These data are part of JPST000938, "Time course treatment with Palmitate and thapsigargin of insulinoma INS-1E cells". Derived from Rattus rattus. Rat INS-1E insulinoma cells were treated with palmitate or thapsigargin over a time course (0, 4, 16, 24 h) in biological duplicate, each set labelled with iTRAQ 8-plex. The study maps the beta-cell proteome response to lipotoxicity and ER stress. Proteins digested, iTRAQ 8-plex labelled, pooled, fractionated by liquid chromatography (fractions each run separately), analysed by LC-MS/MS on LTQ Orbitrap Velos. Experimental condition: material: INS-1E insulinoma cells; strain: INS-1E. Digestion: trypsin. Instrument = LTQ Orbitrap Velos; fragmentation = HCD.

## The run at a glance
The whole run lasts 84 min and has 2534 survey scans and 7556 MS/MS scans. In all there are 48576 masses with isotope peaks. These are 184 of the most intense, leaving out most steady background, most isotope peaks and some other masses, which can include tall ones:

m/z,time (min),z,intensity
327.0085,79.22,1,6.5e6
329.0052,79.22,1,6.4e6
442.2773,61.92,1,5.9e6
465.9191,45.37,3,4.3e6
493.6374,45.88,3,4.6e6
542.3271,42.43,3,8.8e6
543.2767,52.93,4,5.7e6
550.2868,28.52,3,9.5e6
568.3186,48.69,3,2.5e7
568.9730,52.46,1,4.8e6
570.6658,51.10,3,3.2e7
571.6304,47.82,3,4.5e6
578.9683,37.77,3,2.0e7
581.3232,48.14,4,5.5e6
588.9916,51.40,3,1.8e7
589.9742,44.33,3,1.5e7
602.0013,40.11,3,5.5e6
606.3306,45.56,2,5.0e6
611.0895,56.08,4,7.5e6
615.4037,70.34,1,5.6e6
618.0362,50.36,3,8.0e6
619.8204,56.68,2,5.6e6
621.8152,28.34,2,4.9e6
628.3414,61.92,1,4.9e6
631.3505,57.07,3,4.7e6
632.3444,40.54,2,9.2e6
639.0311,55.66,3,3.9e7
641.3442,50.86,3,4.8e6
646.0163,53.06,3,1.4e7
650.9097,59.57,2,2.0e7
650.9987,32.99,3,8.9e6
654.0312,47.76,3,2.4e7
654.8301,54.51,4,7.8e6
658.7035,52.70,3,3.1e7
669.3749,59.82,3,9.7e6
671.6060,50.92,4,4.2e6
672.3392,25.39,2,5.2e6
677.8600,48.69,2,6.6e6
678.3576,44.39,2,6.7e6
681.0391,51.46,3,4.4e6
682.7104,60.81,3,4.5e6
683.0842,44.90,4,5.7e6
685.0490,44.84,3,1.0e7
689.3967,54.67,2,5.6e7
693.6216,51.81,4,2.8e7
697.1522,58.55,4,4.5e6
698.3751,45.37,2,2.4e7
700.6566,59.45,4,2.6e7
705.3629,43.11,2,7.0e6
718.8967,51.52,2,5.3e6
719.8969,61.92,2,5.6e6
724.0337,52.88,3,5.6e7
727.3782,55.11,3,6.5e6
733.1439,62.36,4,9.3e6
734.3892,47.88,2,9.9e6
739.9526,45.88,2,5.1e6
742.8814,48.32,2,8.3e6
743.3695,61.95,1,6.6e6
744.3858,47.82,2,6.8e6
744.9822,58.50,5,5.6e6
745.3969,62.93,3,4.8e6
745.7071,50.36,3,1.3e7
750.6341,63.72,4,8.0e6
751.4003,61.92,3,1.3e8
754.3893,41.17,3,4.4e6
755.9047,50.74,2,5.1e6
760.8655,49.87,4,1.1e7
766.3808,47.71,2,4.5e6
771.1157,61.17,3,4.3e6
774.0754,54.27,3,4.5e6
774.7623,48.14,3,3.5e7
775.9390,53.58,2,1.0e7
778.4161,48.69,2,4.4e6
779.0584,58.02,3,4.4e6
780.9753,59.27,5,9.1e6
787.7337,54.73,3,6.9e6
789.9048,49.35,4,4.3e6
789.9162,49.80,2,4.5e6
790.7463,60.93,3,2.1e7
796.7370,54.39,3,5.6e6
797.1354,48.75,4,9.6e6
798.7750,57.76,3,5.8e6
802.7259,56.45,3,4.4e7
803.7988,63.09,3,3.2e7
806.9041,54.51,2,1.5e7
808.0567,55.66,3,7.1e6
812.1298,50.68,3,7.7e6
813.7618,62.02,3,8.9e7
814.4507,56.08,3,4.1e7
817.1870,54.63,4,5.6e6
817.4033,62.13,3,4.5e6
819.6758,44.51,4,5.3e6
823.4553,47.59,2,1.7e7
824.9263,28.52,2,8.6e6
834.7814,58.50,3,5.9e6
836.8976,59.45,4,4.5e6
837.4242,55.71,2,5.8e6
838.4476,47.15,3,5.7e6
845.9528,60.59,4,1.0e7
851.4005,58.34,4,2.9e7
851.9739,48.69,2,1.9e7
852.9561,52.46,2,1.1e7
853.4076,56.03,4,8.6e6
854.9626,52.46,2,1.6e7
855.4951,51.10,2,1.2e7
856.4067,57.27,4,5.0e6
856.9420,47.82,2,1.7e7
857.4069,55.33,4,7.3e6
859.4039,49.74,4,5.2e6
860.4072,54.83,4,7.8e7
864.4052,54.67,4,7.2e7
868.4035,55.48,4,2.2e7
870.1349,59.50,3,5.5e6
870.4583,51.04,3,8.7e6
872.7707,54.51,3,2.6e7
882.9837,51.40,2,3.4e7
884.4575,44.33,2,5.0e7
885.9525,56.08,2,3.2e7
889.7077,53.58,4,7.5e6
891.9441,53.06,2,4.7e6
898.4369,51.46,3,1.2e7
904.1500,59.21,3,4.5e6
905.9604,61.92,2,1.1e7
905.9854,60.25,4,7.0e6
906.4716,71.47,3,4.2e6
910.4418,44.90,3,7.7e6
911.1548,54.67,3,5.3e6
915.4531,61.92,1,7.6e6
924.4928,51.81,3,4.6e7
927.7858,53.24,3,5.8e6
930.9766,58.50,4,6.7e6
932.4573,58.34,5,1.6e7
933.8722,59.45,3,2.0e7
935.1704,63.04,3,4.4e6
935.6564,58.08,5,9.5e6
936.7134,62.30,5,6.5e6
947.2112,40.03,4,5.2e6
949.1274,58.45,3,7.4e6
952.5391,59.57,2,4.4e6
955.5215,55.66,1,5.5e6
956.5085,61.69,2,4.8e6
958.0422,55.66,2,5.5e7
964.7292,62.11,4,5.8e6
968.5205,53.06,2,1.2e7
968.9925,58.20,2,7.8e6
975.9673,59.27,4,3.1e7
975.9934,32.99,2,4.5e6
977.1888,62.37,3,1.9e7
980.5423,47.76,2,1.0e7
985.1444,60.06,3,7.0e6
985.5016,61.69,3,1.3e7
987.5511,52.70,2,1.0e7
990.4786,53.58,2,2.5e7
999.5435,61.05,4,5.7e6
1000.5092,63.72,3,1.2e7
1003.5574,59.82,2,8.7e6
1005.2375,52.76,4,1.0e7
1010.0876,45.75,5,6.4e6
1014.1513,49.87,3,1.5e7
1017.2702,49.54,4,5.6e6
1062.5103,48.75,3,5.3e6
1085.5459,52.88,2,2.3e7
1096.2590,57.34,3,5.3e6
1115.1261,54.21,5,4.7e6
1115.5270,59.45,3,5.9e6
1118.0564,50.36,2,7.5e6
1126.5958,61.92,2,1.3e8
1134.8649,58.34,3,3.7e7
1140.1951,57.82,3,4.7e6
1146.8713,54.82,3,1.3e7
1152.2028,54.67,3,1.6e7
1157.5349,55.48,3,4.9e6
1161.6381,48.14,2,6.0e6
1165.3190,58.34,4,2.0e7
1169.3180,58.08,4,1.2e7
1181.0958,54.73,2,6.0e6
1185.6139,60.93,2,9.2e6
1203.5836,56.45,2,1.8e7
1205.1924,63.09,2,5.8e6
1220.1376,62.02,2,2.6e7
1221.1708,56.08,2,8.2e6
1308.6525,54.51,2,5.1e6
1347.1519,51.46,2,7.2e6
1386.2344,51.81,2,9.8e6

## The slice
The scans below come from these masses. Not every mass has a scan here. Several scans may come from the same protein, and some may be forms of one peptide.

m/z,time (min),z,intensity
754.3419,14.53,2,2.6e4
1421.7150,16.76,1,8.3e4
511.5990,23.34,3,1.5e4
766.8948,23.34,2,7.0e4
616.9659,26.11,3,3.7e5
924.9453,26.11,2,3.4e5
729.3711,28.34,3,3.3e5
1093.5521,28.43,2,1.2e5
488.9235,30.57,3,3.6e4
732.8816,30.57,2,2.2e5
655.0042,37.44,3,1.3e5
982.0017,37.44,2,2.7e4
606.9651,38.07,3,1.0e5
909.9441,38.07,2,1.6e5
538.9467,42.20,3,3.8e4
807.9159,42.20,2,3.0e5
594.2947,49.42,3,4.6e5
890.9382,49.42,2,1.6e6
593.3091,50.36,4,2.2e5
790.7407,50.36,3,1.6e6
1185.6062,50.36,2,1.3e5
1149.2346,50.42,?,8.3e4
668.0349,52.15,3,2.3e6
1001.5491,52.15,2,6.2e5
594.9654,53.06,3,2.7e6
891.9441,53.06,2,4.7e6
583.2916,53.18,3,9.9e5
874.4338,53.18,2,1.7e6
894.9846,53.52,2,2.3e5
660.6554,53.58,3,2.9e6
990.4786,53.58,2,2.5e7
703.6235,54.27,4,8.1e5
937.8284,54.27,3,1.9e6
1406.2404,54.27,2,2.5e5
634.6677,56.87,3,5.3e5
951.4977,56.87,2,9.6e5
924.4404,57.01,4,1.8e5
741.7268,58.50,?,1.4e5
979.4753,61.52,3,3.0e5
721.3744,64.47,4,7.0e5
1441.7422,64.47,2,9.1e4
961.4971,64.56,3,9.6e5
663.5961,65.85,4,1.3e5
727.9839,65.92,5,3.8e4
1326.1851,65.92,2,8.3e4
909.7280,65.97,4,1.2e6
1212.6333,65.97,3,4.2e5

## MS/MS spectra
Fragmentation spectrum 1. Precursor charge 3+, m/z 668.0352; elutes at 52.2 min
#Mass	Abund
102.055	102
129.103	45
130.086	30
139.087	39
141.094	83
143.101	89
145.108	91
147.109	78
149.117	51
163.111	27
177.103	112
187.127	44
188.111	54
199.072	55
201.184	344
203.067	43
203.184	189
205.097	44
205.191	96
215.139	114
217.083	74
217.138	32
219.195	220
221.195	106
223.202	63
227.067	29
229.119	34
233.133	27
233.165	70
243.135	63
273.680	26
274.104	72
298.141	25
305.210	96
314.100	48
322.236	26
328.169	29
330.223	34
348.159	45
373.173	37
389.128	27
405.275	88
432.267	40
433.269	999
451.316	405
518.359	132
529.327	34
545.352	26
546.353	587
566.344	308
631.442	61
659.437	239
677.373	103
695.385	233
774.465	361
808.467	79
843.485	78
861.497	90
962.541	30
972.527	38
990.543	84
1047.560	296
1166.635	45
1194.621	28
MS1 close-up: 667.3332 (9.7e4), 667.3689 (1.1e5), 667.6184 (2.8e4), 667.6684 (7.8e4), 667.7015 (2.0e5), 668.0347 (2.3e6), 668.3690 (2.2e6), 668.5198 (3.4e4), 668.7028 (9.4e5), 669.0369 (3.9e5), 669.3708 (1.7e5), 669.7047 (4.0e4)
Proposed peptides:
- [+304.2054]-QLLDSEGFLEDK[+304.2054] (99%)
Fragment assignments:
102.055	immonium E
177.103	int. GF-CO
199.072	int. SE-H2O
203.067	int. DS
205.097	int. GF
215.139	int. LE-CO
217.083	int. SE
229.119	int. LD
243.135	int. LE
274.104	int. SEG
305.210	tag ion
389.128	int. DSEG
405.275	a1+
433.269	b1+
451.316	y1+
518.359	a2+
529.327	b2-NH3+
546.353	b2+
566.344	y2+
631.442	a3+
659.437	b3+
677.373	y3-H2O+
695.385	y3+
774.465	b4+
808.467	y4+
843.485	b5-H2O+
861.497	b5+
962.541	a6+
972.527	b6-H2O+
990.543	b6+
1047.560	b7+
1166.635	a8+
1194.621	b8+

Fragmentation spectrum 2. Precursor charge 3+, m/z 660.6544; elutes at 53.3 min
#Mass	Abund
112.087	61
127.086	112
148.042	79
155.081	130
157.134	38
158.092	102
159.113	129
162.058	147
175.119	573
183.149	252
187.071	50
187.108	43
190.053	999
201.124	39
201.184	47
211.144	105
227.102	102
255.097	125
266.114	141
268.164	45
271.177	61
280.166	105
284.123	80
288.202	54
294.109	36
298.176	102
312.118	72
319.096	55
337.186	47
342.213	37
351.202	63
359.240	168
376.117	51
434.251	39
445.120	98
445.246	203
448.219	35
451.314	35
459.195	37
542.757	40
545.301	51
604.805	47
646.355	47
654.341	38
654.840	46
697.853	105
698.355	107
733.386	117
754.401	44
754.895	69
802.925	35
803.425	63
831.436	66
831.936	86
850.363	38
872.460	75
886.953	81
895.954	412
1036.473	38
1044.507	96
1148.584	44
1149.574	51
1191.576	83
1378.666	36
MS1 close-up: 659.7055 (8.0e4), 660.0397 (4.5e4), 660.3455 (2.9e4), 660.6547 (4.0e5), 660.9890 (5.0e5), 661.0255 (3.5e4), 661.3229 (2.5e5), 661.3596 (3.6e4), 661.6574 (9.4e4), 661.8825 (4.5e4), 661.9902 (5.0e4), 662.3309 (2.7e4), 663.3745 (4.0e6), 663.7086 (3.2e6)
Proposed peptides:
- [+42.0106]-M[+15.9949]EGPLSVFGDRSTGEAIR (99%)
Fragment assignments:
112.087	immonium R-NH3
127.086	int. GP-CO
155.081	int. GP
158.092	y1-NH3+
159.113	int. SV-CO
162.058	a1+
175.119	y1+
183.149	int. PL-CO
187.071	int. EG
187.108	int. SV
190.053	b1+
201.124	int. LS
211.144	int. PL
255.097	b2-CH4SO+
266.114	int. EGP-H2O
268.164	int. GPL
271.177	y2-NH3+
280.166	int. PLS-H2O
284.123	int. EGP
288.202	y2+
298.176	int. PLS
312.118	b3-CH4SO+
319.096	b2+
342.213	y3-NH3+
359.240	y3+
376.117	b3+
445.246	y8++
545.301	y5+
604.805	y11++
646.355	y6+
654.341	y12++
654.840	y12++ 13C
697.853	y13++
698.355	y13++ 13C
733.386	y7+
754.401	y14++
754.895	y14++ 13C
802.925	y15++
803.425	y15++ 13C
831.436	y16++
831.936	y16++ 13C
872.460	y8-NH3+
886.953	y17-H2O++
895.954	y17++
1044.507	y10-NH3+
1191.576	y11-NH3+

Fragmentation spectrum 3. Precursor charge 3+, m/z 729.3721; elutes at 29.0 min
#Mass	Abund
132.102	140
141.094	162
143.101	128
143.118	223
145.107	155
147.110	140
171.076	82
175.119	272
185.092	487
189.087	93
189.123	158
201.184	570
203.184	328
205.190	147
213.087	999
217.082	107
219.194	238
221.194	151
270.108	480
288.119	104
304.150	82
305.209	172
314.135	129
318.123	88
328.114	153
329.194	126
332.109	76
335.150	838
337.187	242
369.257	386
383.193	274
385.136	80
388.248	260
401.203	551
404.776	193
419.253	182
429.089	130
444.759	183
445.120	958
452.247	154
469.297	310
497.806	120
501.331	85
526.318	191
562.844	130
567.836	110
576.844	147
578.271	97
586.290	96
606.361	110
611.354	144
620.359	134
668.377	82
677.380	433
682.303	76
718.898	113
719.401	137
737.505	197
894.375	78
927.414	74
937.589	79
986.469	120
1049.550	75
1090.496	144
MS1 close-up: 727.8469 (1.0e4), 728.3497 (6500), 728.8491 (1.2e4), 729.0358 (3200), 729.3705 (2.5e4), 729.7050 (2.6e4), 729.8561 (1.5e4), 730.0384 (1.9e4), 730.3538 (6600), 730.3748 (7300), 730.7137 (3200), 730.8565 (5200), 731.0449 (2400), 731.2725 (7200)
Proposed peptides:
- [+304.2054]-K[+304.2054]AEGGTSNTSEDPDGI (99%)
Fragment assignments:
132.102	y1+
189.123	y2+
270.108	int. PDG
304.150	y3+
305.209	tag ion
318.123	int. TSE
328.114	int. DPD
332.109	int. SED
369.257	b1++
383.193	y4-H2O+
385.136	int. DPDG
401.203	y4+
404.776	b2++
469.297	b3++
497.806	b4++
526.318	b5++
567.836	b6-H2O++
576.844	b6++
611.354	b7-H2O++
620.359	b7++
668.377	b8-H2O++
677.380	b8++
718.898	b9-H2O++
719.401	b9-NH3++
737.505	b1+
937.589	b3+

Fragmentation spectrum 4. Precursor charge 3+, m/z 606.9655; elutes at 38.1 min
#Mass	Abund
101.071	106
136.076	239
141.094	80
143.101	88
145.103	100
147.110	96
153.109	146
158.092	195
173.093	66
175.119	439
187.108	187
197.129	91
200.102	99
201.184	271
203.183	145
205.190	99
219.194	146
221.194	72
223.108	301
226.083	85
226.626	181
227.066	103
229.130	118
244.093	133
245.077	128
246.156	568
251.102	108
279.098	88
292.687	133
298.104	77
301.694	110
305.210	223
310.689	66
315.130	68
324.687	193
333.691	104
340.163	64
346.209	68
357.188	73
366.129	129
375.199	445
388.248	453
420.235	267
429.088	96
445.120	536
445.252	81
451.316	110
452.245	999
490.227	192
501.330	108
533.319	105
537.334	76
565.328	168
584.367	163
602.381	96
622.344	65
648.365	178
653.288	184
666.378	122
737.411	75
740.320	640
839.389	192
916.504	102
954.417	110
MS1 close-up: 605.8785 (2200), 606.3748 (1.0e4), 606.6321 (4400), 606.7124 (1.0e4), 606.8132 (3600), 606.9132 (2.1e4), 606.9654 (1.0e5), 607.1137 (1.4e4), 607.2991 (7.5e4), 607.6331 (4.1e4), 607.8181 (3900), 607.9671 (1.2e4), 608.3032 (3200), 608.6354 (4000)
Proposed peptides:
- [+304.2054]-M[+15.9949]LTAQDVSYDEAR (99%)
Fragment assignments:
101.071	immonium Q
136.076	immonium Y
158.092	y1-NH3+
173.093	int. TA
175.119	y1+
187.108	int. VS
200.102	int. AQ
223.108	int. SY-CO
227.066	int. DE-H2O
229.130	y2-NH3+
244.093	int. QD
245.077	int. DE
246.156	y2+
251.102	int. SY
279.098	int. YD
305.210	tag ion
315.130	int. AQD
357.188	y3-H2O+
366.129	int. SYD
375.199	y3+
452.245	b1+
490.227	y4+
501.330	b2-CH4SO+
537.334	a2+
565.328	b2+
602.381	b3-CH4SO+
648.365	b3-H2O+
653.288	y5+
666.378	b3+
737.411	b4+
740.320	y6+
839.389	y7+
916.504	b6-CH4SO+
954.417	y8+

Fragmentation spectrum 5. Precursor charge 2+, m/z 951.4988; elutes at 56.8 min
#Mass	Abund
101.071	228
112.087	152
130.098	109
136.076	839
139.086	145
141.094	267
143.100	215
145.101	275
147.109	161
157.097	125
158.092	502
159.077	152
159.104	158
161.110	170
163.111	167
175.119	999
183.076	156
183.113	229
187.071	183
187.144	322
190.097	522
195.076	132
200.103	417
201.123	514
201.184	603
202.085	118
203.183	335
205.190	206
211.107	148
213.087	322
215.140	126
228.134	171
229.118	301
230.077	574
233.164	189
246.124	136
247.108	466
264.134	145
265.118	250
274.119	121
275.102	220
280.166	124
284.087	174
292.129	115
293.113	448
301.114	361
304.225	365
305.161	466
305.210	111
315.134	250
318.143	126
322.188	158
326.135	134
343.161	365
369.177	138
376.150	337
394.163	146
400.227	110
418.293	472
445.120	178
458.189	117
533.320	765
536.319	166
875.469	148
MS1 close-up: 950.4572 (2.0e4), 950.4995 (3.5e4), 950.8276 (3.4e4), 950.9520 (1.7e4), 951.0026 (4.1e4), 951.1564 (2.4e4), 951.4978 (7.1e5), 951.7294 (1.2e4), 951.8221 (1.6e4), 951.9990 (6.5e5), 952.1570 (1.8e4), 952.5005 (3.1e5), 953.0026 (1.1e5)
Proposed peptides:
- [+304.2054]-LDLNDAQYETLFR (99%)
Fragment assignments:
101.071	immonium Q
112.087	immonium R-NH3
136.076	immonium Y
158.092	y1-NH3+
175.119	y1+
301.114	int. NDA
305.161	y2-NH3+
305.210	tag ion
315.134	int. DAQ
322.188	y2+
343.161	int. DLN
376.150	int. YET-H2O
394.163	int. YET
418.293	b1+
458.189	int. DLND
533.320	b2+
536.319	y4+
875.469	b5+

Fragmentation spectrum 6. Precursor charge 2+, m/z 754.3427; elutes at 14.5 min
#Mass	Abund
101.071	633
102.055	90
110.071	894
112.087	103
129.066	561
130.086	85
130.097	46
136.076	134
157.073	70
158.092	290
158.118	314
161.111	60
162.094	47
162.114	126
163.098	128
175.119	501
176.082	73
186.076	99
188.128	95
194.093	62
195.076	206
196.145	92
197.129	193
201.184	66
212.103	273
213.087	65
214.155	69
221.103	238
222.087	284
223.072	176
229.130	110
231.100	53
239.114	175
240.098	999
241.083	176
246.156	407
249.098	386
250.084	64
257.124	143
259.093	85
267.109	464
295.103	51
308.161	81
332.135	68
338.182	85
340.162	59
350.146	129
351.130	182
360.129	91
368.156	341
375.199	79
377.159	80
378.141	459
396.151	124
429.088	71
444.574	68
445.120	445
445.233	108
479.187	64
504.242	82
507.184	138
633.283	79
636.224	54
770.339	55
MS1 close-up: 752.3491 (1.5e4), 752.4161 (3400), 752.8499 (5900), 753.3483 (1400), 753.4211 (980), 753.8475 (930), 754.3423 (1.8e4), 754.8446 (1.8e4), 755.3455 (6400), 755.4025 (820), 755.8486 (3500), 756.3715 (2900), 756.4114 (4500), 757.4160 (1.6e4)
Proposed peptides: not identified

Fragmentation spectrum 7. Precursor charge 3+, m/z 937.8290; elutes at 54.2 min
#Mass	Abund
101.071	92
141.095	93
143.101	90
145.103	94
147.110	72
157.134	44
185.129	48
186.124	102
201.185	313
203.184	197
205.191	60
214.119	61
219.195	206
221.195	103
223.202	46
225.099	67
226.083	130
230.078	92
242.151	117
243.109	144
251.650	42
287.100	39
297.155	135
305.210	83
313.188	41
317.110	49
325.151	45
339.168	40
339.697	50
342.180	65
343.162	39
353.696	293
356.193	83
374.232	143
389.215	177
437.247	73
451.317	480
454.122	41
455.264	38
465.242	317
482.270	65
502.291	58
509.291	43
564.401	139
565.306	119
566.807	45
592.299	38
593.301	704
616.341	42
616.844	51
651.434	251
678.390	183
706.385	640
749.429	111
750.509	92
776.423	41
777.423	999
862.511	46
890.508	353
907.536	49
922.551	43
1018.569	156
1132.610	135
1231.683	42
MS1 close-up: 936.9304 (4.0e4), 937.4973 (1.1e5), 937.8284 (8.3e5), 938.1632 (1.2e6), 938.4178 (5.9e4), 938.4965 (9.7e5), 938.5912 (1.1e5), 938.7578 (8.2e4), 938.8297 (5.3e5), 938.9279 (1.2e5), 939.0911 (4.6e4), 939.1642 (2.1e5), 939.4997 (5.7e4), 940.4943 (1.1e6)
Proposed peptides:
- [+304.2054]-C[+57.0215]QLALQNVLNDSDNGDVSLK[+304.2054] (99%)
Fragment assignments:
101.071	immonium Q
157.134	int. LA-CO
185.129	int. LA
186.124	int. NV-CO
214.119	int. NV
230.078	int. ND
242.151	int. QL
243.109	int. QN
287.100	int. DNG
305.210	tag ion
313.188	int. QLA
317.110	int. NDS
342.180	int. QNV
343.162	int. LND
356.193	int. LQN
437.247	a1+
451.317	y1+
455.264	int. LQNV
465.242	b1+
564.401	y2+
565.306	a2+
593.301	b2+
651.434	y3+
678.390	a3+
706.385	b3+
749.429	a4+
750.509	y4+
777.423	b4+
862.511	a5+
890.508	b5+
922.551	y6+
1018.569	b6+
1132.610	b7+
1231.683	b8+

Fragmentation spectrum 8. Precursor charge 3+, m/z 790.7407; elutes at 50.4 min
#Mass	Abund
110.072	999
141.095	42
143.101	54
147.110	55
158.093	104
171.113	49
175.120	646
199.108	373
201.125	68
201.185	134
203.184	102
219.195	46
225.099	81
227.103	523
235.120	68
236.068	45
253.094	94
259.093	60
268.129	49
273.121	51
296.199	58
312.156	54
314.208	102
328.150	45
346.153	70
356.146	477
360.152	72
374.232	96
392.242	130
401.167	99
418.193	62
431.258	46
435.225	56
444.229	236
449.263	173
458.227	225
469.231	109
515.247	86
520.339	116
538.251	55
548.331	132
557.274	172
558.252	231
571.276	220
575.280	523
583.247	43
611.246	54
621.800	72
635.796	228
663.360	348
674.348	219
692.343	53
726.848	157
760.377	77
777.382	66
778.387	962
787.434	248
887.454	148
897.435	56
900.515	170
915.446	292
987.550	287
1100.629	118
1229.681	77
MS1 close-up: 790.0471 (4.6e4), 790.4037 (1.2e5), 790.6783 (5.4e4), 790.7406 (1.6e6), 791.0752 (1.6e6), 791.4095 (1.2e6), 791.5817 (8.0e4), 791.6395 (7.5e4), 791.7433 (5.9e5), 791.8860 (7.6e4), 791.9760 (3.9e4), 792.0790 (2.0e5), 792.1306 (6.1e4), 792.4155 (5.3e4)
Proposed peptides:
- [+304.2054]-SGVDDHPEELSLLVPTSDR (99%)
Fragment assignments:
110.072	immonium H
158.093	y1-NH3+
171.113	int. PT-CO
175.120	y1+
199.108	int. PT
201.125	int. LS
225.099	int. DH-CO
227.103	int. PE
235.120	int. HP
253.094	int. DH
259.093	int. EE
273.121	y2-NH3+
296.199	int. LSL-H2O
314.208	int. LSL
356.146	int. PEE
360.152	y3-NH3+
392.242	b1+
401.167	int. PTSD
431.258	b2-H2O+
449.263	b2+
458.227	b6++
469.231	int. PEEL
520.339	a3+
548.331	b3+
557.274	y5-H2O+
558.252	y5-NH3+
571.276	b8++
575.280	y5+
635.796	b9++
663.360	b4+
674.348	y6+
692.343	b10++
726.848	b11-H2O++
760.377	b5-H2O+
778.387	b5+
787.434	y7+
887.454	a6+
897.435	b6-H2O+
900.515	y8+
915.446	b6+
987.550	y9+
1100.629	y10+
1229.681	y11+

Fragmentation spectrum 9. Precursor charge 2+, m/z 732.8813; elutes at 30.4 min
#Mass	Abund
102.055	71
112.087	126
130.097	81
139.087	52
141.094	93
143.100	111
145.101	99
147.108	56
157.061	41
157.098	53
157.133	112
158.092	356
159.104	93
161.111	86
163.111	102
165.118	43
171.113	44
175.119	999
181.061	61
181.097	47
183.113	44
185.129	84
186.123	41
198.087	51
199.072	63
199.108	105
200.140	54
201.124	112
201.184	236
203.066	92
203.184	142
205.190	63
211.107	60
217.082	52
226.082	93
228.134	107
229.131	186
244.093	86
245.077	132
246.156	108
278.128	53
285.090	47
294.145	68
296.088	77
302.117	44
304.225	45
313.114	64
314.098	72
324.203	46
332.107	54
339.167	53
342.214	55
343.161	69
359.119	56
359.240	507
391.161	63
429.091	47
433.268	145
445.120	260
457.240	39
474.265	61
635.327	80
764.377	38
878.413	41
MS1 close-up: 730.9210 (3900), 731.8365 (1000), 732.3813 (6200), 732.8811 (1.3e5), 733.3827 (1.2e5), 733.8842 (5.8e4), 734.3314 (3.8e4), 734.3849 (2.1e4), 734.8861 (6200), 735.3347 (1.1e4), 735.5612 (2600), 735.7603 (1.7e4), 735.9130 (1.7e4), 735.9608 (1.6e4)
Proposed peptides:
- [+304.2054]-QSDENLDLAR (99%)
Fragment assignments:
102.055	immonium E
112.087	immonium R-NH3
158.092	y1-NH3+
175.119	y1+
229.131	y2-NH3+
246.156	y2+
314.098	int. SDE-H2O
332.107	int. SDE
342.214	y3-NH3+
343.161	int. NLD
359.119	int. DEN
359.240	y3+
433.268	b1+
457.240	y4-NH3+
474.265	y4+
635.327	b3+
764.377	b4+
878.413	b5+

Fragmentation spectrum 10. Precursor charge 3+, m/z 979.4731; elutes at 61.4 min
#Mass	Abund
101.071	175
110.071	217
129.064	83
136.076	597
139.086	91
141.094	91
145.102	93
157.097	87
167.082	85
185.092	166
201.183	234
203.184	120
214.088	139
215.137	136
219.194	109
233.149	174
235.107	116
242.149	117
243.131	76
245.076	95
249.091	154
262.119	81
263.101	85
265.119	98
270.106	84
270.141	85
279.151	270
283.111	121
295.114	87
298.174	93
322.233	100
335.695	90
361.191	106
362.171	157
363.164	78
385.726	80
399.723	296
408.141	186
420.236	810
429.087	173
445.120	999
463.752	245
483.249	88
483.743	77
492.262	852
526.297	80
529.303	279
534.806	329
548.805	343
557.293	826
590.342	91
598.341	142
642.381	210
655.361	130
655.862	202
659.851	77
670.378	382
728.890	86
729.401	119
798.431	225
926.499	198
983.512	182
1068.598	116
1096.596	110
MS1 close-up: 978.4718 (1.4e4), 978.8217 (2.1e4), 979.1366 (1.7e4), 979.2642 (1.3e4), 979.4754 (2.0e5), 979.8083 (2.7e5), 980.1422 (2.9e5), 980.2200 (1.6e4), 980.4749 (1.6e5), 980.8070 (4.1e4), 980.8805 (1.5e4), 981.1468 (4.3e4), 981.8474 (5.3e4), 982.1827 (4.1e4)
Proposed peptides:
- [+304.2054]-DHLQQGIVNFM[+15.9949]YEDFLQGTM[+15.9949]TI (98%)
Fragment assignments:
101.071	immonium Q
110.071	immonium H
136.076	immonium Y
215.137	y2-H2O+
233.149	y2+
235.107	int. DF-CO
242.149	int. LQ
245.076	int. ED
249.091	int. TM[+15.9949]
262.119	int. NF
263.101	int. DF
270.141	b2-H2O++
279.151	b2++
295.114	int. FM[+15.9949]
335.695	b3++
361.191	int. VNF
362.171	y3-H2O+
399.723	b4++
408.141	int. YED
420.236	b1+
463.752	b5++
483.249	b6-H2O++
483.743	b6-NH3++
492.262	b6++
529.303	a2+
548.805	b7++
557.293	b2+
598.341	b8++
642.381	a3+
655.361	b9++
655.862	b9++ 13C
670.378	b3+
728.890	b10++
729.401	b10++ 13C
798.431	b4+
926.499	b5+
983.512	b6+
1068.598	a7+
1096.596	b7+

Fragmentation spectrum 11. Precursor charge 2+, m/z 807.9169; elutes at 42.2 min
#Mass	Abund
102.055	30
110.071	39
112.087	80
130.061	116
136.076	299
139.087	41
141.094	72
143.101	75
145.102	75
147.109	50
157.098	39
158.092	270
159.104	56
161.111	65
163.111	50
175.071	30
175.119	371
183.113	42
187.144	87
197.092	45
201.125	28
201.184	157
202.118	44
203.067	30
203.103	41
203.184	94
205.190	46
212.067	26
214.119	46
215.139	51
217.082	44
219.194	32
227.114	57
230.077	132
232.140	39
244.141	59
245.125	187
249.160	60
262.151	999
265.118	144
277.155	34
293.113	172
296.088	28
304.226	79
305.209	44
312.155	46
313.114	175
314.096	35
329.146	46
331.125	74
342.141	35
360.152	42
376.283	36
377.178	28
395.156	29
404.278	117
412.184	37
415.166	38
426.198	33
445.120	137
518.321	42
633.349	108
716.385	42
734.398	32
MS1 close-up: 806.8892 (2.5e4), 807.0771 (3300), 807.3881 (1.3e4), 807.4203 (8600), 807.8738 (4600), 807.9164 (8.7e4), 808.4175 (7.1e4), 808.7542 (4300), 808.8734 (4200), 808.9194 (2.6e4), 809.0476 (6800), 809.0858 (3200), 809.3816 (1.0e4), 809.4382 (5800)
Proposed peptides:
- [+304.2054]-VNDTIYEVDSR (99%)
Fragment assignments:
102.055	immonium E
112.087	immonium R-NH3
136.076	immonium Y
158.092	y1-NH3+
175.071	int. DS-CO
175.119	y1+
187.144	int. TI-CO
203.067	int. DS
215.139	int. TI
217.082	int. DT
230.077	int. ND
244.141	y2-H2O+
245.125	y2-NH3+
249.160	int. IY-CO
262.151	y2+
265.118	int. YE-CO
277.155	int. IY
293.113	int. YE
305.209	tag ion
313.114	int. NDT-H2O
331.125	int. NDT
360.152	y3-NH3+
376.283	a1+
377.178	y3+
404.278	b1+
518.321	b2+
633.349	b3+
716.385	b4-H2O+
734.398	b4+

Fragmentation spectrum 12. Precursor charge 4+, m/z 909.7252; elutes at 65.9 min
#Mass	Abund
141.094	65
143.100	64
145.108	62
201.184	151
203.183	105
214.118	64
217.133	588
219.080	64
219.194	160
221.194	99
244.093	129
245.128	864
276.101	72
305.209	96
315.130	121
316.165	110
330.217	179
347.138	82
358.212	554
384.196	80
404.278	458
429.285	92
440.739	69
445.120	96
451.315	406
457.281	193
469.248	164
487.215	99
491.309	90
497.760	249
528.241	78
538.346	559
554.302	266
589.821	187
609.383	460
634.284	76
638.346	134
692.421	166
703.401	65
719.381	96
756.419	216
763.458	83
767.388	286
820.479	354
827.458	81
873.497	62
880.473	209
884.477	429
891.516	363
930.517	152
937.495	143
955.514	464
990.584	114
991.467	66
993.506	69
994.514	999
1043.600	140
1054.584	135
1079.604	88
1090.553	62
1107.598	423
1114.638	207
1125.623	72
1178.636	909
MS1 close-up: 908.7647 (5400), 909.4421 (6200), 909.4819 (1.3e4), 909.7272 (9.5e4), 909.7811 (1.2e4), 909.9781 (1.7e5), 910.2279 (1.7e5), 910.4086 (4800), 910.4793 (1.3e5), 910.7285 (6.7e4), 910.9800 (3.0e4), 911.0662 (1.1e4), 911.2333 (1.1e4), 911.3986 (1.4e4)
Proposed peptides:
- [+304.2054]-VSM[+15.9949]ELGGLAPFIVFDSANVDQAVAGAM[+15.9949]ASK[+304.2054] (99%)
Fragment assignments:
214.118	int. NV
217.133	int. PF-CO
219.080	int. AM[+15.9949]
244.093	int. DQ
245.128	int. PF
276.101	int. GAM[+15.9949]
305.209	tag ion
315.130	int. DQA
316.165	int. APF
347.138	int. AGAM[+15.9949]
358.212	int. PFI
404.278	b1+
451.315	y1+
457.281	int. PFIV
491.309	b2+
538.346	y2+
554.302	y9-H2O++
609.383	y3+
638.346	b3+
692.421	y4-CH4SO+
719.381	int. PFIVFD
756.419	y4+
763.458	y5-CH4SO+
767.388	b4+
820.479	y6-CH4SO+
827.458	y5+
873.497	b6-CH4SO+
880.473	b5+
884.477	y6+
891.516	y7-CH4SO+
930.517	b7-CH4SO+
937.495	b6+
955.514	y7+
990.584	y8-CH4SO+
994.514	b7+
1043.600	b8-CH4SO+
1054.584	y8+
1079.604	a8+
1107.598	b8+
1114.638	b9-CH4SO+
1125.623	y9+
1178.636	b9+

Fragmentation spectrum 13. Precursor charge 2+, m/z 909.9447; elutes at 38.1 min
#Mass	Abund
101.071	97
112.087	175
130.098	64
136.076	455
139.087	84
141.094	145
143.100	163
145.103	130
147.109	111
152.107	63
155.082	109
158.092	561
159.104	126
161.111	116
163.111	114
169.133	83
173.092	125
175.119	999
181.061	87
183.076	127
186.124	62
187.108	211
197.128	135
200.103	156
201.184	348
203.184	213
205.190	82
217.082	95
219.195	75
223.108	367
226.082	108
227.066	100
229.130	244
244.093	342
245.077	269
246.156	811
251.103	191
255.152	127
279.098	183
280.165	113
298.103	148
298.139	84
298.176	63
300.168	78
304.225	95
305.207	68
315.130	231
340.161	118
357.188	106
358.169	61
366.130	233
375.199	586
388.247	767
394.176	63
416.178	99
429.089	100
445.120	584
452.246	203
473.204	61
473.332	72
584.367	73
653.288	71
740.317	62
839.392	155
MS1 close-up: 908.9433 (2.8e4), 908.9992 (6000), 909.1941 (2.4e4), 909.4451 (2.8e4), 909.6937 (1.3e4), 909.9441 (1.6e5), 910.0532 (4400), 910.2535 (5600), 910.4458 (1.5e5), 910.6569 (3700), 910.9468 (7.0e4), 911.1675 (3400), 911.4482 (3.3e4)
Same neutral mass as scan 4, at another charge and at about the same time. Recurring here: that scan's b1+, y1+, y2+, y3+, y5+, y6+ and y7+.
Proposed peptides:
- [+304.2054]-M[+15.9949]LTAQDVSYDEAR (99%)
Fragment assignments:
101.071	immonium Q
112.087	immonium R-NH3
136.076	immonium Y
158.092	y1-NH3+
175.119	y1+
229.130	y2-NH3+
246.156	y2+
305.207	tag ion
315.130	int. AQD
357.188	y3-H2O+
358.169	y3-NH3+
366.130	int. SYD
375.199	y3+
416.178	int. TAQD
452.246	b1+
473.204	y4-NH3+
653.288	y5+
740.317	y6+
839.392	y7+

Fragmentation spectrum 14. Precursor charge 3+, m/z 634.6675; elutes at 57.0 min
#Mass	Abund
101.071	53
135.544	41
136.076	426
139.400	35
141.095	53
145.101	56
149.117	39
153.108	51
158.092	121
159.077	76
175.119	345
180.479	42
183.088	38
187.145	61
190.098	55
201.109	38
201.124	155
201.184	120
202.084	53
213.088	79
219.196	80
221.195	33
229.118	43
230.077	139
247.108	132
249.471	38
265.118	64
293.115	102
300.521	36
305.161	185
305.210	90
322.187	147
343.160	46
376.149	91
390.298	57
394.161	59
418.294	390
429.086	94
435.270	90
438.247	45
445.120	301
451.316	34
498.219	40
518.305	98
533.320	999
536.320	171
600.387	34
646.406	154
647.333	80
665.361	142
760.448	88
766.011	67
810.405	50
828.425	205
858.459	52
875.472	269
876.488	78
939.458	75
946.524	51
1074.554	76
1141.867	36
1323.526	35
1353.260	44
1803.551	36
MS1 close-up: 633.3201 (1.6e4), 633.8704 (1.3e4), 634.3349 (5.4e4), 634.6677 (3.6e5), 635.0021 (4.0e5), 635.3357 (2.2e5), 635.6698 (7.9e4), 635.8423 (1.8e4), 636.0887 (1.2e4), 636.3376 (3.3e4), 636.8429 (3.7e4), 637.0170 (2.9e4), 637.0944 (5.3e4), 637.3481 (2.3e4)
The same neutral mass as scan 5, in a different charge state and at about the same time. Recurring here: that scan's b1+, b2+, b5+, y1+, y2+ and y4+.
Proposed peptides:
- [+304.2054]-LDLNDAQYETLFR (99%)
Fragment assignments:
101.071	immonium Q
136.076	immonium Y
158.092	y1-NH3+
175.119	y1+
201.124	int. DL-CO
202.084	int. ND-CO
229.118	int. DL
230.077	int. ND
265.118	int. YE-CO
293.115	int. YE
305.161	y2-NH3+
305.210	tag ion
322.187	y2+
343.160	int. DLN
376.149	int. YET-H2O
390.298	a1+
394.161	int. YET
418.294	b1+
435.270	y3+
518.305	y4-H2O+
533.320	b2+
536.320	y4+
646.406	b3+
665.361	y5+
760.448	b4+
810.405	y6-H2O+
828.425	y6+
858.459	b5-NH3+
875.472	b5+
876.488	b5+ 13C
939.458	y7-NH3+
946.524	b6+
1074.554	b7+

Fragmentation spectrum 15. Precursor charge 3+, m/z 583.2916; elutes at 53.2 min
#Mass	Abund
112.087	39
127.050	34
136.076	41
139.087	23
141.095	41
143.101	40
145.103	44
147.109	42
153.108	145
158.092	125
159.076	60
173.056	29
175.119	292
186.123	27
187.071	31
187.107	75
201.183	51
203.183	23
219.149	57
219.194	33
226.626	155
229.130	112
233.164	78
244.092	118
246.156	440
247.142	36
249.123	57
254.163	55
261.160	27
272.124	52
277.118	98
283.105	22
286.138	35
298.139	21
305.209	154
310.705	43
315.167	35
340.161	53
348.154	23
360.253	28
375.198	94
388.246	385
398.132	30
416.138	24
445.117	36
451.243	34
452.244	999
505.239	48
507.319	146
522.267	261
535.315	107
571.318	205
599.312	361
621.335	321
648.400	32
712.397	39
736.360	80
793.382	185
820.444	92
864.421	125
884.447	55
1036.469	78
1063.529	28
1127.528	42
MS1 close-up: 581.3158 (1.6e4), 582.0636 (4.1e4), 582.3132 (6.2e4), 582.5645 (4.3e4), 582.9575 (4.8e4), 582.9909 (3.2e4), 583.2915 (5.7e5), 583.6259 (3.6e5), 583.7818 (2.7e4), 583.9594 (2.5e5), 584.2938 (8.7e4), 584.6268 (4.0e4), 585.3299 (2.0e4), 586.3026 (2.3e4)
Proposed peptides:
- [+304.2054]-M[+15.9949]FLGDAGDVFEAR (99%)
Fragment assignments:
112.087	immonium R-NH3
158.092	y1-NH3+
159.076	int. DA-CO
173.056	int. GD
175.119	y1+
187.071	int. DA
219.149	int. VF-CO
229.130	y2-NH3+
233.164	int. FL-CO
244.092	int. GDA
246.156	y2+
247.142	int. VF
249.123	int. FE-CO
261.160	int. FL
272.124	int. GDV
277.118	int. FE
286.138	int. LGD
305.209	tag ion
348.154	int. FEA
375.198	y3+
452.244	b1+
505.239	y4-NH3+
522.267	y4+
535.315	b2-CH4SO+
571.318	a2+
599.312	b2+
621.335	y5+
648.400	b3-CH4SO+
712.397	b3+
736.360	y6+
793.382	y7+
820.444	b5-CH4SO+
864.421	y8+
884.447	b5+
1036.469	y10+
1063.529	b8-CH4SO+
1127.528	b8+

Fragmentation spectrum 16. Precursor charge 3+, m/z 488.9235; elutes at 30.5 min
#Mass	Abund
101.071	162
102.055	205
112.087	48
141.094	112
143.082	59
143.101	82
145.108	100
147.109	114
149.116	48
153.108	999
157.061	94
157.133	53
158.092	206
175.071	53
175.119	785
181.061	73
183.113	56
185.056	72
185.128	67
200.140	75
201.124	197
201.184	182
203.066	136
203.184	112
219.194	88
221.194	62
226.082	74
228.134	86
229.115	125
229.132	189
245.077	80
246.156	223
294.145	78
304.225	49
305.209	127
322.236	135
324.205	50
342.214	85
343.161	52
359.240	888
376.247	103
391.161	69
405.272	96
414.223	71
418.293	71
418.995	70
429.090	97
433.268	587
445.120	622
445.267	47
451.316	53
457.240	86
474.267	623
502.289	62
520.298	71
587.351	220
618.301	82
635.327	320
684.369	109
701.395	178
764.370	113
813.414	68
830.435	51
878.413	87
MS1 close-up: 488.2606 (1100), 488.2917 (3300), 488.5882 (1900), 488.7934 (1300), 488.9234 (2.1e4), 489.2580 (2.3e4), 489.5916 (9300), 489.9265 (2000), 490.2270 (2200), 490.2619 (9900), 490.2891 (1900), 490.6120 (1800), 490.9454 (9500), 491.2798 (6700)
Same neutral mass as scan 9, at another charge and at about the same time. Shared peaks include scan 9's b1+, b3+, b4+, b5+, y1+, y2+, y3+ and y4+.
Proposed peptides:
- [+304.2054]-QSDENLDLAR (99%)
Fragment assignments:
101.071	immonium Q
102.055	immonium E
112.087	immonium R-NH3
157.133	int. LA-CO
158.092	y1-NH3+
175.071	int. SD-CO
175.119	y1+
185.056	int. SD-H2O
185.128	int. LA
200.140	int. NL-CO
201.124	int. LD-CO
203.066	int. SD
228.134	int. NL
229.115	int. LD
229.132	y2-NH3+
245.077	int. DE
246.156	y2+
305.209	tag ion
342.214	y3-NH3+
343.161	int. NLD
359.240	y3+
405.272	a1+
433.268	b1+
457.240	y4-NH3+
474.267	y4+
502.289	b2-H2O+
520.298	b2+
587.351	y5+
618.301	b3-NH3+
635.327	b3+
684.369	y6-NH3+
701.395	y6+
764.370	b4+
813.414	y7-NH3+
830.435	y7+
878.413	b5+

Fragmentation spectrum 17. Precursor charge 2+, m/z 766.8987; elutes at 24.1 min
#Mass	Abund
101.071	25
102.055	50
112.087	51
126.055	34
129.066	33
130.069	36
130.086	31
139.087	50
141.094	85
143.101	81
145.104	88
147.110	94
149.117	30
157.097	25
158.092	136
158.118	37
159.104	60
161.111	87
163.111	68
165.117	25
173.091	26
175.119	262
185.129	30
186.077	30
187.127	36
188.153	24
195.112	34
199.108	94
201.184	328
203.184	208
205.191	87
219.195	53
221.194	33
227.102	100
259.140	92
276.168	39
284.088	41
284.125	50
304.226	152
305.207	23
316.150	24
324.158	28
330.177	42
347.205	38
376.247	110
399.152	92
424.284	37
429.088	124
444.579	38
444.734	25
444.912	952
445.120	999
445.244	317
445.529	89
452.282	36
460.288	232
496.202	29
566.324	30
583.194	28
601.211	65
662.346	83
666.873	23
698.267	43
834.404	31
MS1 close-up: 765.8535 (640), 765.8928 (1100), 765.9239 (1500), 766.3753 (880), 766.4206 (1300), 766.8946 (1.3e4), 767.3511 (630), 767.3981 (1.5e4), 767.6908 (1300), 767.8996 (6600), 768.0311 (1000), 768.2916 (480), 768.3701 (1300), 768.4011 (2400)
Proposed peptides:
- [+304.2054]-APPEGDSDLATR (99%)
Fragment assignments:
102.055	immonium E
112.087	immonium R-NH3
158.092	y1-NH3+
175.119	y1+
259.140	y2-NH3+
276.168	y2+
330.177	y3-NH3+
347.205	y3+
376.247	b1+
460.288	y4+
662.346	y6+
834.404	y8+

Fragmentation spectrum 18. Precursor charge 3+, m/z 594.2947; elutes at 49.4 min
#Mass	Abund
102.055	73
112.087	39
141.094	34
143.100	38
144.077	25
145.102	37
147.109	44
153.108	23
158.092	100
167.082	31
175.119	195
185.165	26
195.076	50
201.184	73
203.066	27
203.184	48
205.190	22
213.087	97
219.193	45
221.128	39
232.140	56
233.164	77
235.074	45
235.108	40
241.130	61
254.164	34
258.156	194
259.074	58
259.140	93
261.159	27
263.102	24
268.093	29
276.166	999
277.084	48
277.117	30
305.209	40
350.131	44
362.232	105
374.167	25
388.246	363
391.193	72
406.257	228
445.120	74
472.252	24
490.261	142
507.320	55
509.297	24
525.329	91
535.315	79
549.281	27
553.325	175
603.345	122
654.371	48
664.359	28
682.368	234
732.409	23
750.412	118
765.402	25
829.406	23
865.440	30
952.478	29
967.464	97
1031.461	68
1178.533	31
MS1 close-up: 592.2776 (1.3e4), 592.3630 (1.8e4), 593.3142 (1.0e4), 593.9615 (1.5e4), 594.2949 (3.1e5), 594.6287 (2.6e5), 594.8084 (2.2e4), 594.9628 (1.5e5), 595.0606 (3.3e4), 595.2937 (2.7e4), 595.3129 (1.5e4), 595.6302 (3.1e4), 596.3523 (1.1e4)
Proposed peptides:
- [+304.2054]-TFEM[+15.9949]SDFIVDTR (99%)
Fragment assignments:
102.055	immonium E
112.087	immonium R-NH3
158.092	y1-NH3+
175.119	y1+
203.066	int. SD
233.164	int. FI-CO
235.074	int. M[+15.9949]S
235.108	int. DF-CO
258.156	y2-H2O+
259.074	int. EM[+15.9949]-H2O
259.140	y2-NH3+
261.159	int. FI
263.102	int. DF
276.166	y2+
277.084	int. EM[+15.9949]
277.117	int. FE
305.209	tag ion
350.131	int. SDF
374.167	y3-NH3+
391.193	y3+
406.257	b1+
472.252	y4-H2O+
490.261	y4+
525.329	a2+
535.315	b2-H2O+
553.325	b2+
603.345	y5+
654.371	a3+
664.359	b3-H2O+
682.368	b3+
732.409	y6-H2O+
750.412	y6+
765.402	b4-CH4SO+
829.406	b4+
865.440	y7+
952.478	y8+
967.464	b6-CH4SO+
1031.461	b6+
1178.533	b7+

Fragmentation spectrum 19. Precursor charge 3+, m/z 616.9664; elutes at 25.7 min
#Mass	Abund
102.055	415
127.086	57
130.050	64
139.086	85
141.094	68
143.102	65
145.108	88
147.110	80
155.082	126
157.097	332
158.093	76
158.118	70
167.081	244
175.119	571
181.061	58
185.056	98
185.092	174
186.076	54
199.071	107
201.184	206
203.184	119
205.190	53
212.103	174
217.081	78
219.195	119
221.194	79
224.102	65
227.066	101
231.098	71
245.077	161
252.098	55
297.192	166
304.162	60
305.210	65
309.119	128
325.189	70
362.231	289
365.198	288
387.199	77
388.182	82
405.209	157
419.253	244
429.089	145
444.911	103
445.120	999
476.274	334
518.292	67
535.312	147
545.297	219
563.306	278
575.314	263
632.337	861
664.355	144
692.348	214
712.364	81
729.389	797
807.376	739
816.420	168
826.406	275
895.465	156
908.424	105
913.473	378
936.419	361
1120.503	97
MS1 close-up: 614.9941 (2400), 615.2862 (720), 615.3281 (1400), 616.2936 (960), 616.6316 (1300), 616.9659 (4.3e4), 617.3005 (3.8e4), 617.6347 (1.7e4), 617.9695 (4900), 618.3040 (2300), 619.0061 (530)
Proposed peptides:
- [+304.2054]-GGGSEDEPSPGGLTER (99%)
Fragment assignments:
102.055	immonium E
127.086	int. PG-CO
155.082	int. PG
157.097	int. PS-CO
158.093	y1-NH3+
167.081	int. PS-H2O
175.119	y1+
185.092	int. PS
199.071	int. SE-H2O
212.103	int. PGG
217.081	int. SE
227.066	int. ED-H2O
231.098	int. TE
245.077	int. ED
304.162	y2+
305.210	tag ion
325.189	int. PGGL
362.231	b1+
365.198	y7++
387.199	y3-H2O+
388.182	y3-NH3+
405.209	y3+
419.253	b2+
476.274	b3+
518.292	y4+
535.312	a4+
545.297	b4-H2O+
563.306	b4+
575.314	y5+
632.337	y6+
664.355	a5+
692.348	b5+
712.364	y7-NH3+
729.389	y7+
807.376	b6+
816.420	y8+
895.465	y9-H2O+
908.424	a7+
913.473	y9+
936.419	b7+
1120.503	b9+

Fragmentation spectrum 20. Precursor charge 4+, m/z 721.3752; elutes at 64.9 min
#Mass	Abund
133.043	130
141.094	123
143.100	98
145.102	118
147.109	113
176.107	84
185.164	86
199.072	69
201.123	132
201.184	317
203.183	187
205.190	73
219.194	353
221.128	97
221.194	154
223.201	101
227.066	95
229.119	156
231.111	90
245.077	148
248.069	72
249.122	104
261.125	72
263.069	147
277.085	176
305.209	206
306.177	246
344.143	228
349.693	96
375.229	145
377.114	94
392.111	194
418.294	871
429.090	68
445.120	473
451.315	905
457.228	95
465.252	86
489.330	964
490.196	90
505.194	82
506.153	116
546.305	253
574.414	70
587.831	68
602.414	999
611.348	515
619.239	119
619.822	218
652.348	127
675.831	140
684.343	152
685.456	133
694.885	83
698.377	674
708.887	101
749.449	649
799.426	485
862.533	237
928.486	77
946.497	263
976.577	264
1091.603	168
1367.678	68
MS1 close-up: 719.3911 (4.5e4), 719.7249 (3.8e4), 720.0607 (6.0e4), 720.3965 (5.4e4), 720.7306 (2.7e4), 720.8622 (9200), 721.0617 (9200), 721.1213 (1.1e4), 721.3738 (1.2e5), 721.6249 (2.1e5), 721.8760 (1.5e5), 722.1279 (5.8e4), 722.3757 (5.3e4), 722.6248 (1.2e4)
Proposed peptides:
- [+304.2054]-LALM[+15.9949]LNDM[+15.9949]ELVEDIFTSC[+57.0215]K[+304.2054] (99%)
Fragment assignments:
133.043	immonium C(cam)
201.123	int. VE-CO
221.128	int. FT-CO
227.066	int. ED-H2O
229.119	int. VE
231.111	int. FT-H2O
245.077	int. ED
248.069	int. SC[+57.0215]
249.122	int. FT
261.125	int. LM[+15.9949]
263.069	int. DM[+15.9949]
277.085	int. M[+15.9949]E
305.209	tag ion
306.177	y2++
344.143	int. VED
349.693	y3++
377.114	int. NDM[+15.9949]
392.111	int. DM[+15.9949]E
418.294	b1+
451.315	y1+
457.228	int. LVED
489.330	b2+
490.196	int. M[+15.9949]LND
505.194	int. DM[+15.9949]EL
506.153	int. NDM[+15.9949]E
574.414	a3+
602.414	b3+
611.348	y2+
685.456	b4-CH4SO+
698.377	y3+
749.449	b4+
799.426	y4+
862.533	b5+
928.486	y5-H2O+
946.497	y5+
976.577	b6+
1091.603	b7+
1367.678	b9+

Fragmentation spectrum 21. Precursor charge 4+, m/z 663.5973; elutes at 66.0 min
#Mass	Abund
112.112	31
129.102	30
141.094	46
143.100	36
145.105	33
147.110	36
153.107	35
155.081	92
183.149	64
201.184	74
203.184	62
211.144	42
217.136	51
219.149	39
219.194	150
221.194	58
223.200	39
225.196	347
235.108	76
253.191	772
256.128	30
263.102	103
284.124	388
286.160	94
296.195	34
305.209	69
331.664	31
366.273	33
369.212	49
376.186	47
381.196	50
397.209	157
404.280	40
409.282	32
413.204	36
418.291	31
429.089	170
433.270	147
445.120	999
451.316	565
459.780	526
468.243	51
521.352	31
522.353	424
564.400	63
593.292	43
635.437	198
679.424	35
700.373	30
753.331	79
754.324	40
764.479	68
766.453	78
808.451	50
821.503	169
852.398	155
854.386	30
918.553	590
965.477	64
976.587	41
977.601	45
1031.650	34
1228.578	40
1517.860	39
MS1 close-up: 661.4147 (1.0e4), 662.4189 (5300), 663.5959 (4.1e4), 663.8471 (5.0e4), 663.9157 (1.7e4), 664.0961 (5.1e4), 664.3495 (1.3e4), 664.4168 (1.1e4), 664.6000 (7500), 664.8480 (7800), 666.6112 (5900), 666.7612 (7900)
Proposed peptides:
- [+304.2054]-QC[+57.0215]C[+57.0215]VLFDFVSDPLSDLK[+304.2054] (99%)
Fragment assignments:
305.209	tag ion
433.270	b1+
451.316	y1+
564.400	y2+
593.292	b2+
679.424	y3+
753.331	b3+
754.324	b3+ 13C
766.453	y4+
852.398	b4+
965.477	b5+
976.587	y6+
977.601	y6+ 13C

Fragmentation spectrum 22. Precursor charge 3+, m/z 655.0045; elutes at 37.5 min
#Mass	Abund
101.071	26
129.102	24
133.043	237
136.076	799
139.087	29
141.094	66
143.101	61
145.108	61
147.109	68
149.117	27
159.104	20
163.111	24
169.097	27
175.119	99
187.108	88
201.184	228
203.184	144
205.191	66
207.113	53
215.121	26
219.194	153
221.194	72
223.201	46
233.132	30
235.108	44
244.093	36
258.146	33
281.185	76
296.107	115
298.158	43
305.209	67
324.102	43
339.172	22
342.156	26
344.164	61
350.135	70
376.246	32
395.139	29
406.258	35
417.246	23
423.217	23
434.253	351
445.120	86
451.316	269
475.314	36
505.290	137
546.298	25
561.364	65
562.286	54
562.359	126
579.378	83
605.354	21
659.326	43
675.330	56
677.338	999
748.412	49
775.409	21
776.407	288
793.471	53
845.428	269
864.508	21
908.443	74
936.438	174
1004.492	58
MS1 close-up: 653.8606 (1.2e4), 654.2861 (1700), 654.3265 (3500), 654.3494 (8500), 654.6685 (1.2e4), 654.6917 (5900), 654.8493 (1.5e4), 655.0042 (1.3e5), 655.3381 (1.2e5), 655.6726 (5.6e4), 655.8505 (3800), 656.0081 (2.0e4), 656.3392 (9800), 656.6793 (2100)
Proposed peptides:
- [+304.2054]-EAGDVC[+57.0215]YADVQK[+304.2054] (99%)
Fragment assignments:
101.071	immonium Q
133.043	immonium C(cam)
136.076	immonium Y
207.113	int. YA-CO
235.108	int. YA
244.093	int. AGD
296.107	int. C[+57.0215]Y-CO
305.209	tag ion
324.102	int. C[+57.0215]Y
350.135	int. YAD
395.139	int. C[+57.0215]YA
406.258	a1+
434.253	b1+
451.316	y1+
505.290	b2+
561.364	y2-H2O+
579.378	y2+
659.326	b4-H2O+
677.338	b4+
748.412	a5+
776.407	b5+
793.471	y4+
864.508	y5+
908.443	a6+
936.438	b6+

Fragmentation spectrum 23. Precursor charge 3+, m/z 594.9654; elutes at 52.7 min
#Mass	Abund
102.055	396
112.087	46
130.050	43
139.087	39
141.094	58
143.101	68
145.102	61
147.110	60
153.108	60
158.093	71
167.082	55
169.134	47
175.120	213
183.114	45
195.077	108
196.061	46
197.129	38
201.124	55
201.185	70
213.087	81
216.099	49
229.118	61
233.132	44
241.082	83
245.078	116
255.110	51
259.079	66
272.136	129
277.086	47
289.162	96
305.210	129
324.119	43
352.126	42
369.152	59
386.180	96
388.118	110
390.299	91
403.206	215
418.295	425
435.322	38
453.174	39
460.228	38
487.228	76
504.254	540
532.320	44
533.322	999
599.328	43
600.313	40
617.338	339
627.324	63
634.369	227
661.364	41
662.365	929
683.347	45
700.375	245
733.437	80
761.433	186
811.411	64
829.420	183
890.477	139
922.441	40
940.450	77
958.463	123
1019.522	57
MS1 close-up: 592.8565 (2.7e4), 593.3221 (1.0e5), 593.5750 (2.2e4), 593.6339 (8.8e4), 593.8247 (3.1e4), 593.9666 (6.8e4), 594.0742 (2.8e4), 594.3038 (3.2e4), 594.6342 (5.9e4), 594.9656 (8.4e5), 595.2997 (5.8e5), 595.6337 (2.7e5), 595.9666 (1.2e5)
Proposed peptides:
- [+304.2054]-IDEVEEM[+15.9949]LTNNR (99%)
Fragment assignments:
102.055	immonium E
112.087	immonium R-NH3
158.093	y1-NH3+
175.120	y1+
201.124	int. EV-CO
216.099	int. TN
229.118	int. EV
245.078	int. DE
259.079	int. EM[+15.9949]-H2O
272.136	y2-NH3+
277.086	int. EM[+15.9949]
289.162	y2+
305.210	tag ion
386.180	y3-NH3+
390.299	a1+
403.206	y3+
418.295	b1+
487.228	y4-NH3+
504.254	y4+
533.322	b2+
599.328	y5-H2O+
600.313	y5-NH3+
617.338	y5+
634.369	a3+
662.365	b3+
700.375	y6-CH4SO+
733.437	a4+
761.433	b4+
829.420	y7-CH4SO+
890.477	b5+
958.463	y8-CH4SO+
1019.522	b6+

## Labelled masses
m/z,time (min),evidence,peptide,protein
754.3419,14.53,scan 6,unknown,-
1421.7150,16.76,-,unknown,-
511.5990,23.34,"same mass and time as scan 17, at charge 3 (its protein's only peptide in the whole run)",[+304.2054]-APPEGDSDLATR,Nbeal2 (rests on one peptide)
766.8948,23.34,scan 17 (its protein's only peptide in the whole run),[+304.2054]-APPEGDSDLATR,Nbeal2 (rests on one peptide)
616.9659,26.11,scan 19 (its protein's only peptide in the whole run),[+304.2054]-GGGSEDEPSPGGLTER,Rnmt (rests on one peptide)
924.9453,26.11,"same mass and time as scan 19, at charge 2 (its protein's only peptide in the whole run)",[+304.2054]-GGGSEDEPSPGGLTER,Rnmt (rests on one peptide)
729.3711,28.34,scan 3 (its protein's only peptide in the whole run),[+304.2054]-K[+304.2054]AEGGTSNTSEDPDGI,Rnf113a2 (rests on one peptide)
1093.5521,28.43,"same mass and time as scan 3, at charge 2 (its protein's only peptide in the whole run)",[+304.2054]-K[+304.2054]AEGGTSNTSEDPDGI,Rnf113a2 (rests on one peptide)
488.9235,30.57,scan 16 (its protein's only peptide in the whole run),[+304.2054]-QSDENLDLAR,Lonp1 (rests on one peptide)
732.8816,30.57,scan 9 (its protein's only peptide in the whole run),[+304.2054]-QSDENLDLAR,Lonp1 (rests on one peptide)
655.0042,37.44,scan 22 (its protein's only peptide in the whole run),[+304.2054]-EAGDVC[+57.0215]YADVQK[+304.2054],Srsf9 (rests on one peptide)
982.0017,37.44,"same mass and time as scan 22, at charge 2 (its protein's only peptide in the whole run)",[+304.2054]-EAGDVC[+57.0215]YADVQK[+304.2054],Srsf9 (rests on one peptide)
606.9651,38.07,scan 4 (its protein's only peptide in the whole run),[+304.2054]-M[+15.9949]LTAQDVSYDEAR,Sptbn2 (rests on one peptide)
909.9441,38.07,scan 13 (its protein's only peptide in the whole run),[+304.2054]-M[+15.9949]LTAQDVSYDEAR,Sptbn2 (rests on one peptide)
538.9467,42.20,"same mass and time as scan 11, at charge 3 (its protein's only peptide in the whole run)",[+304.2054]-VNDTIYEVDSR,Helq (rests on one peptide)
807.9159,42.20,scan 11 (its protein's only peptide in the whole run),[+304.2054]-VNDTIYEVDSR,Helq (rests on one peptide)
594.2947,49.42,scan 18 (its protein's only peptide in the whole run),[+304.2054]-TFEM[+15.9949]SDFIVDTR,Flnb (rests on one peptide)
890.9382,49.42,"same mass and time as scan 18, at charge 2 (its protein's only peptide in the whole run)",[+304.2054]-TFEM[+15.9949]SDFIVDTR,Flnb (rests on one peptide)
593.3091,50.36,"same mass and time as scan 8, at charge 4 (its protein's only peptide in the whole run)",[+304.2054]-SGVDDHPEELSLLVPTSDR,Dbndd2 (rests on one peptide)
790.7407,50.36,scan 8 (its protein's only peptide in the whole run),[+304.2054]-SGVDDHPEELSLLVPTSDR,Dbndd2 (rests on one peptide)
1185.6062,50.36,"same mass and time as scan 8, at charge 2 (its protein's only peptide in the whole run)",[+304.2054]-SGVDDHPEELSLLVPTSDR,Dbndd2 (rests on one peptide)
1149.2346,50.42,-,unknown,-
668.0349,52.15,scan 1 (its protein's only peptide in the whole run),[+304.2054]-QLLDSEGFLEDK[+304.2054],Tbc1d9b (rests on one peptide)
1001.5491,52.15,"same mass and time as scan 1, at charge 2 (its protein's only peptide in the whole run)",[+304.2054]-QLLDSEGFLEDK[+304.2054],Tbc1d9b (rests on one peptide)
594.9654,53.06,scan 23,[+304.2054]-IDEVEEM[+15.9949]LTNNR,Ndufs2
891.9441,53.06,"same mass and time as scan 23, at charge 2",[+304.2054]-IDEVEEM[+15.9949]LTNNR,Ndufs2
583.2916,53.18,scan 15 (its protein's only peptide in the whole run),[+304.2054]-M[+15.9949]FLGDAGDVFEAR,Nup58 (rests on one peptide)
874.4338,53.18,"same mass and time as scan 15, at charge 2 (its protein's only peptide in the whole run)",[+304.2054]-M[+15.9949]FLGDAGDVFEAR,Nup58 (rests on one peptide)
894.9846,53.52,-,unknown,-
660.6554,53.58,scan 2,[+42.0106]-M[+15.9949]EGPLSVFGDRSTGEAIR,Tcp1
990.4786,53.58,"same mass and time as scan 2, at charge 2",[+42.0106]-M[+15.9949]EGPLSVFGDRSTGEAIR,Tcp1
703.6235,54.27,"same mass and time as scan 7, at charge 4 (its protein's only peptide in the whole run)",[+304.2054]-C[+57.0215]QLALQNVLNDSDNGDVSLK[+304.2054],Fto (rests on one peptide)
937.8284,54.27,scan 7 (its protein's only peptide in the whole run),[+304.2054]-C[+57.0215]QLALQNVLNDSDNGDVSLK[+304.2054],Fto (rests on one peptide)
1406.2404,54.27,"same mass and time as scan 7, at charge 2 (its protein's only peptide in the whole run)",[+304.2054]-C[+57.0215]QLALQNVLNDSDNGDVSLK[+304.2054],Fto (rests on one peptide)
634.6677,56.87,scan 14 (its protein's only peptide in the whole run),[+304.2054]-LDLNDAQYETLFR,Ggh (rests on one peptide)
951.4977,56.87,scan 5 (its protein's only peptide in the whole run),[+304.2054]-LDLNDAQYETLFR,Ggh (rests on one peptide)
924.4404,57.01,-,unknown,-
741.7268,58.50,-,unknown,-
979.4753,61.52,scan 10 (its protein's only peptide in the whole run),[+304.2054]-DHLQQGIVNFM[+15.9949]YEDFLQGTM[+15.9949]TI,Gca (rests on one peptide)
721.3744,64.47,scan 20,[+304.2054]-LALM[+15.9949]LNDM[+15.9949]ELVEDIFTSC[+57.0215]K[+304.2054],Psmd2
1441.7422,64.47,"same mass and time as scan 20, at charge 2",[+304.2054]-LALM[+15.9949]LNDM[+15.9949]ELVEDIFTSC[+57.0215]K[+304.2054],Psmd2
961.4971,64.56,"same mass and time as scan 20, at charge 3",[+304.2054]-LALM[+15.9949]LNDM[+15.9949]ELVEDIFTSC[+57.0215]K[+304.2054],Psmd2
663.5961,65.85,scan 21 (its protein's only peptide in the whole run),[+304.2054]-QC[+57.0215]C[+57.0215]VLFDFVSDPLSDLK[+304.2054],Ppp2r5d (rests on one peptide)
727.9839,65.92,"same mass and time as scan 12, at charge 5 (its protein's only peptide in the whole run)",[+304.2054]-VSM[+15.9949]ELGGLAPFIVFDSANVDQAVAGAM[+15.9949]ASK[+304.2054],Aldh5a1 (rests on one peptide)
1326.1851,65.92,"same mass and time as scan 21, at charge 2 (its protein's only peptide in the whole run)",[+304.2054]-QC[+57.0215]C[+57.0215]VLFDFVSDPLSDLK[+304.2054],Ppp2r5d (rests on one peptide)
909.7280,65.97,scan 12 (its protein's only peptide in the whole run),[+304.2054]-VSM[+15.9949]ELGGLAPFIVFDSANVDQAVAGAM[+15.9949]ASK[+304.2054],Aldh5a1 (rests on one peptide)
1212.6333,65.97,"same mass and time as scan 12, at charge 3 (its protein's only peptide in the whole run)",[+304.2054]-VSM[+15.9949]ELGGLAPFIVFDSANVDQAVAGAM[+15.9949]ASK[+304.2054],Aldh5a1 (rests on one peptide)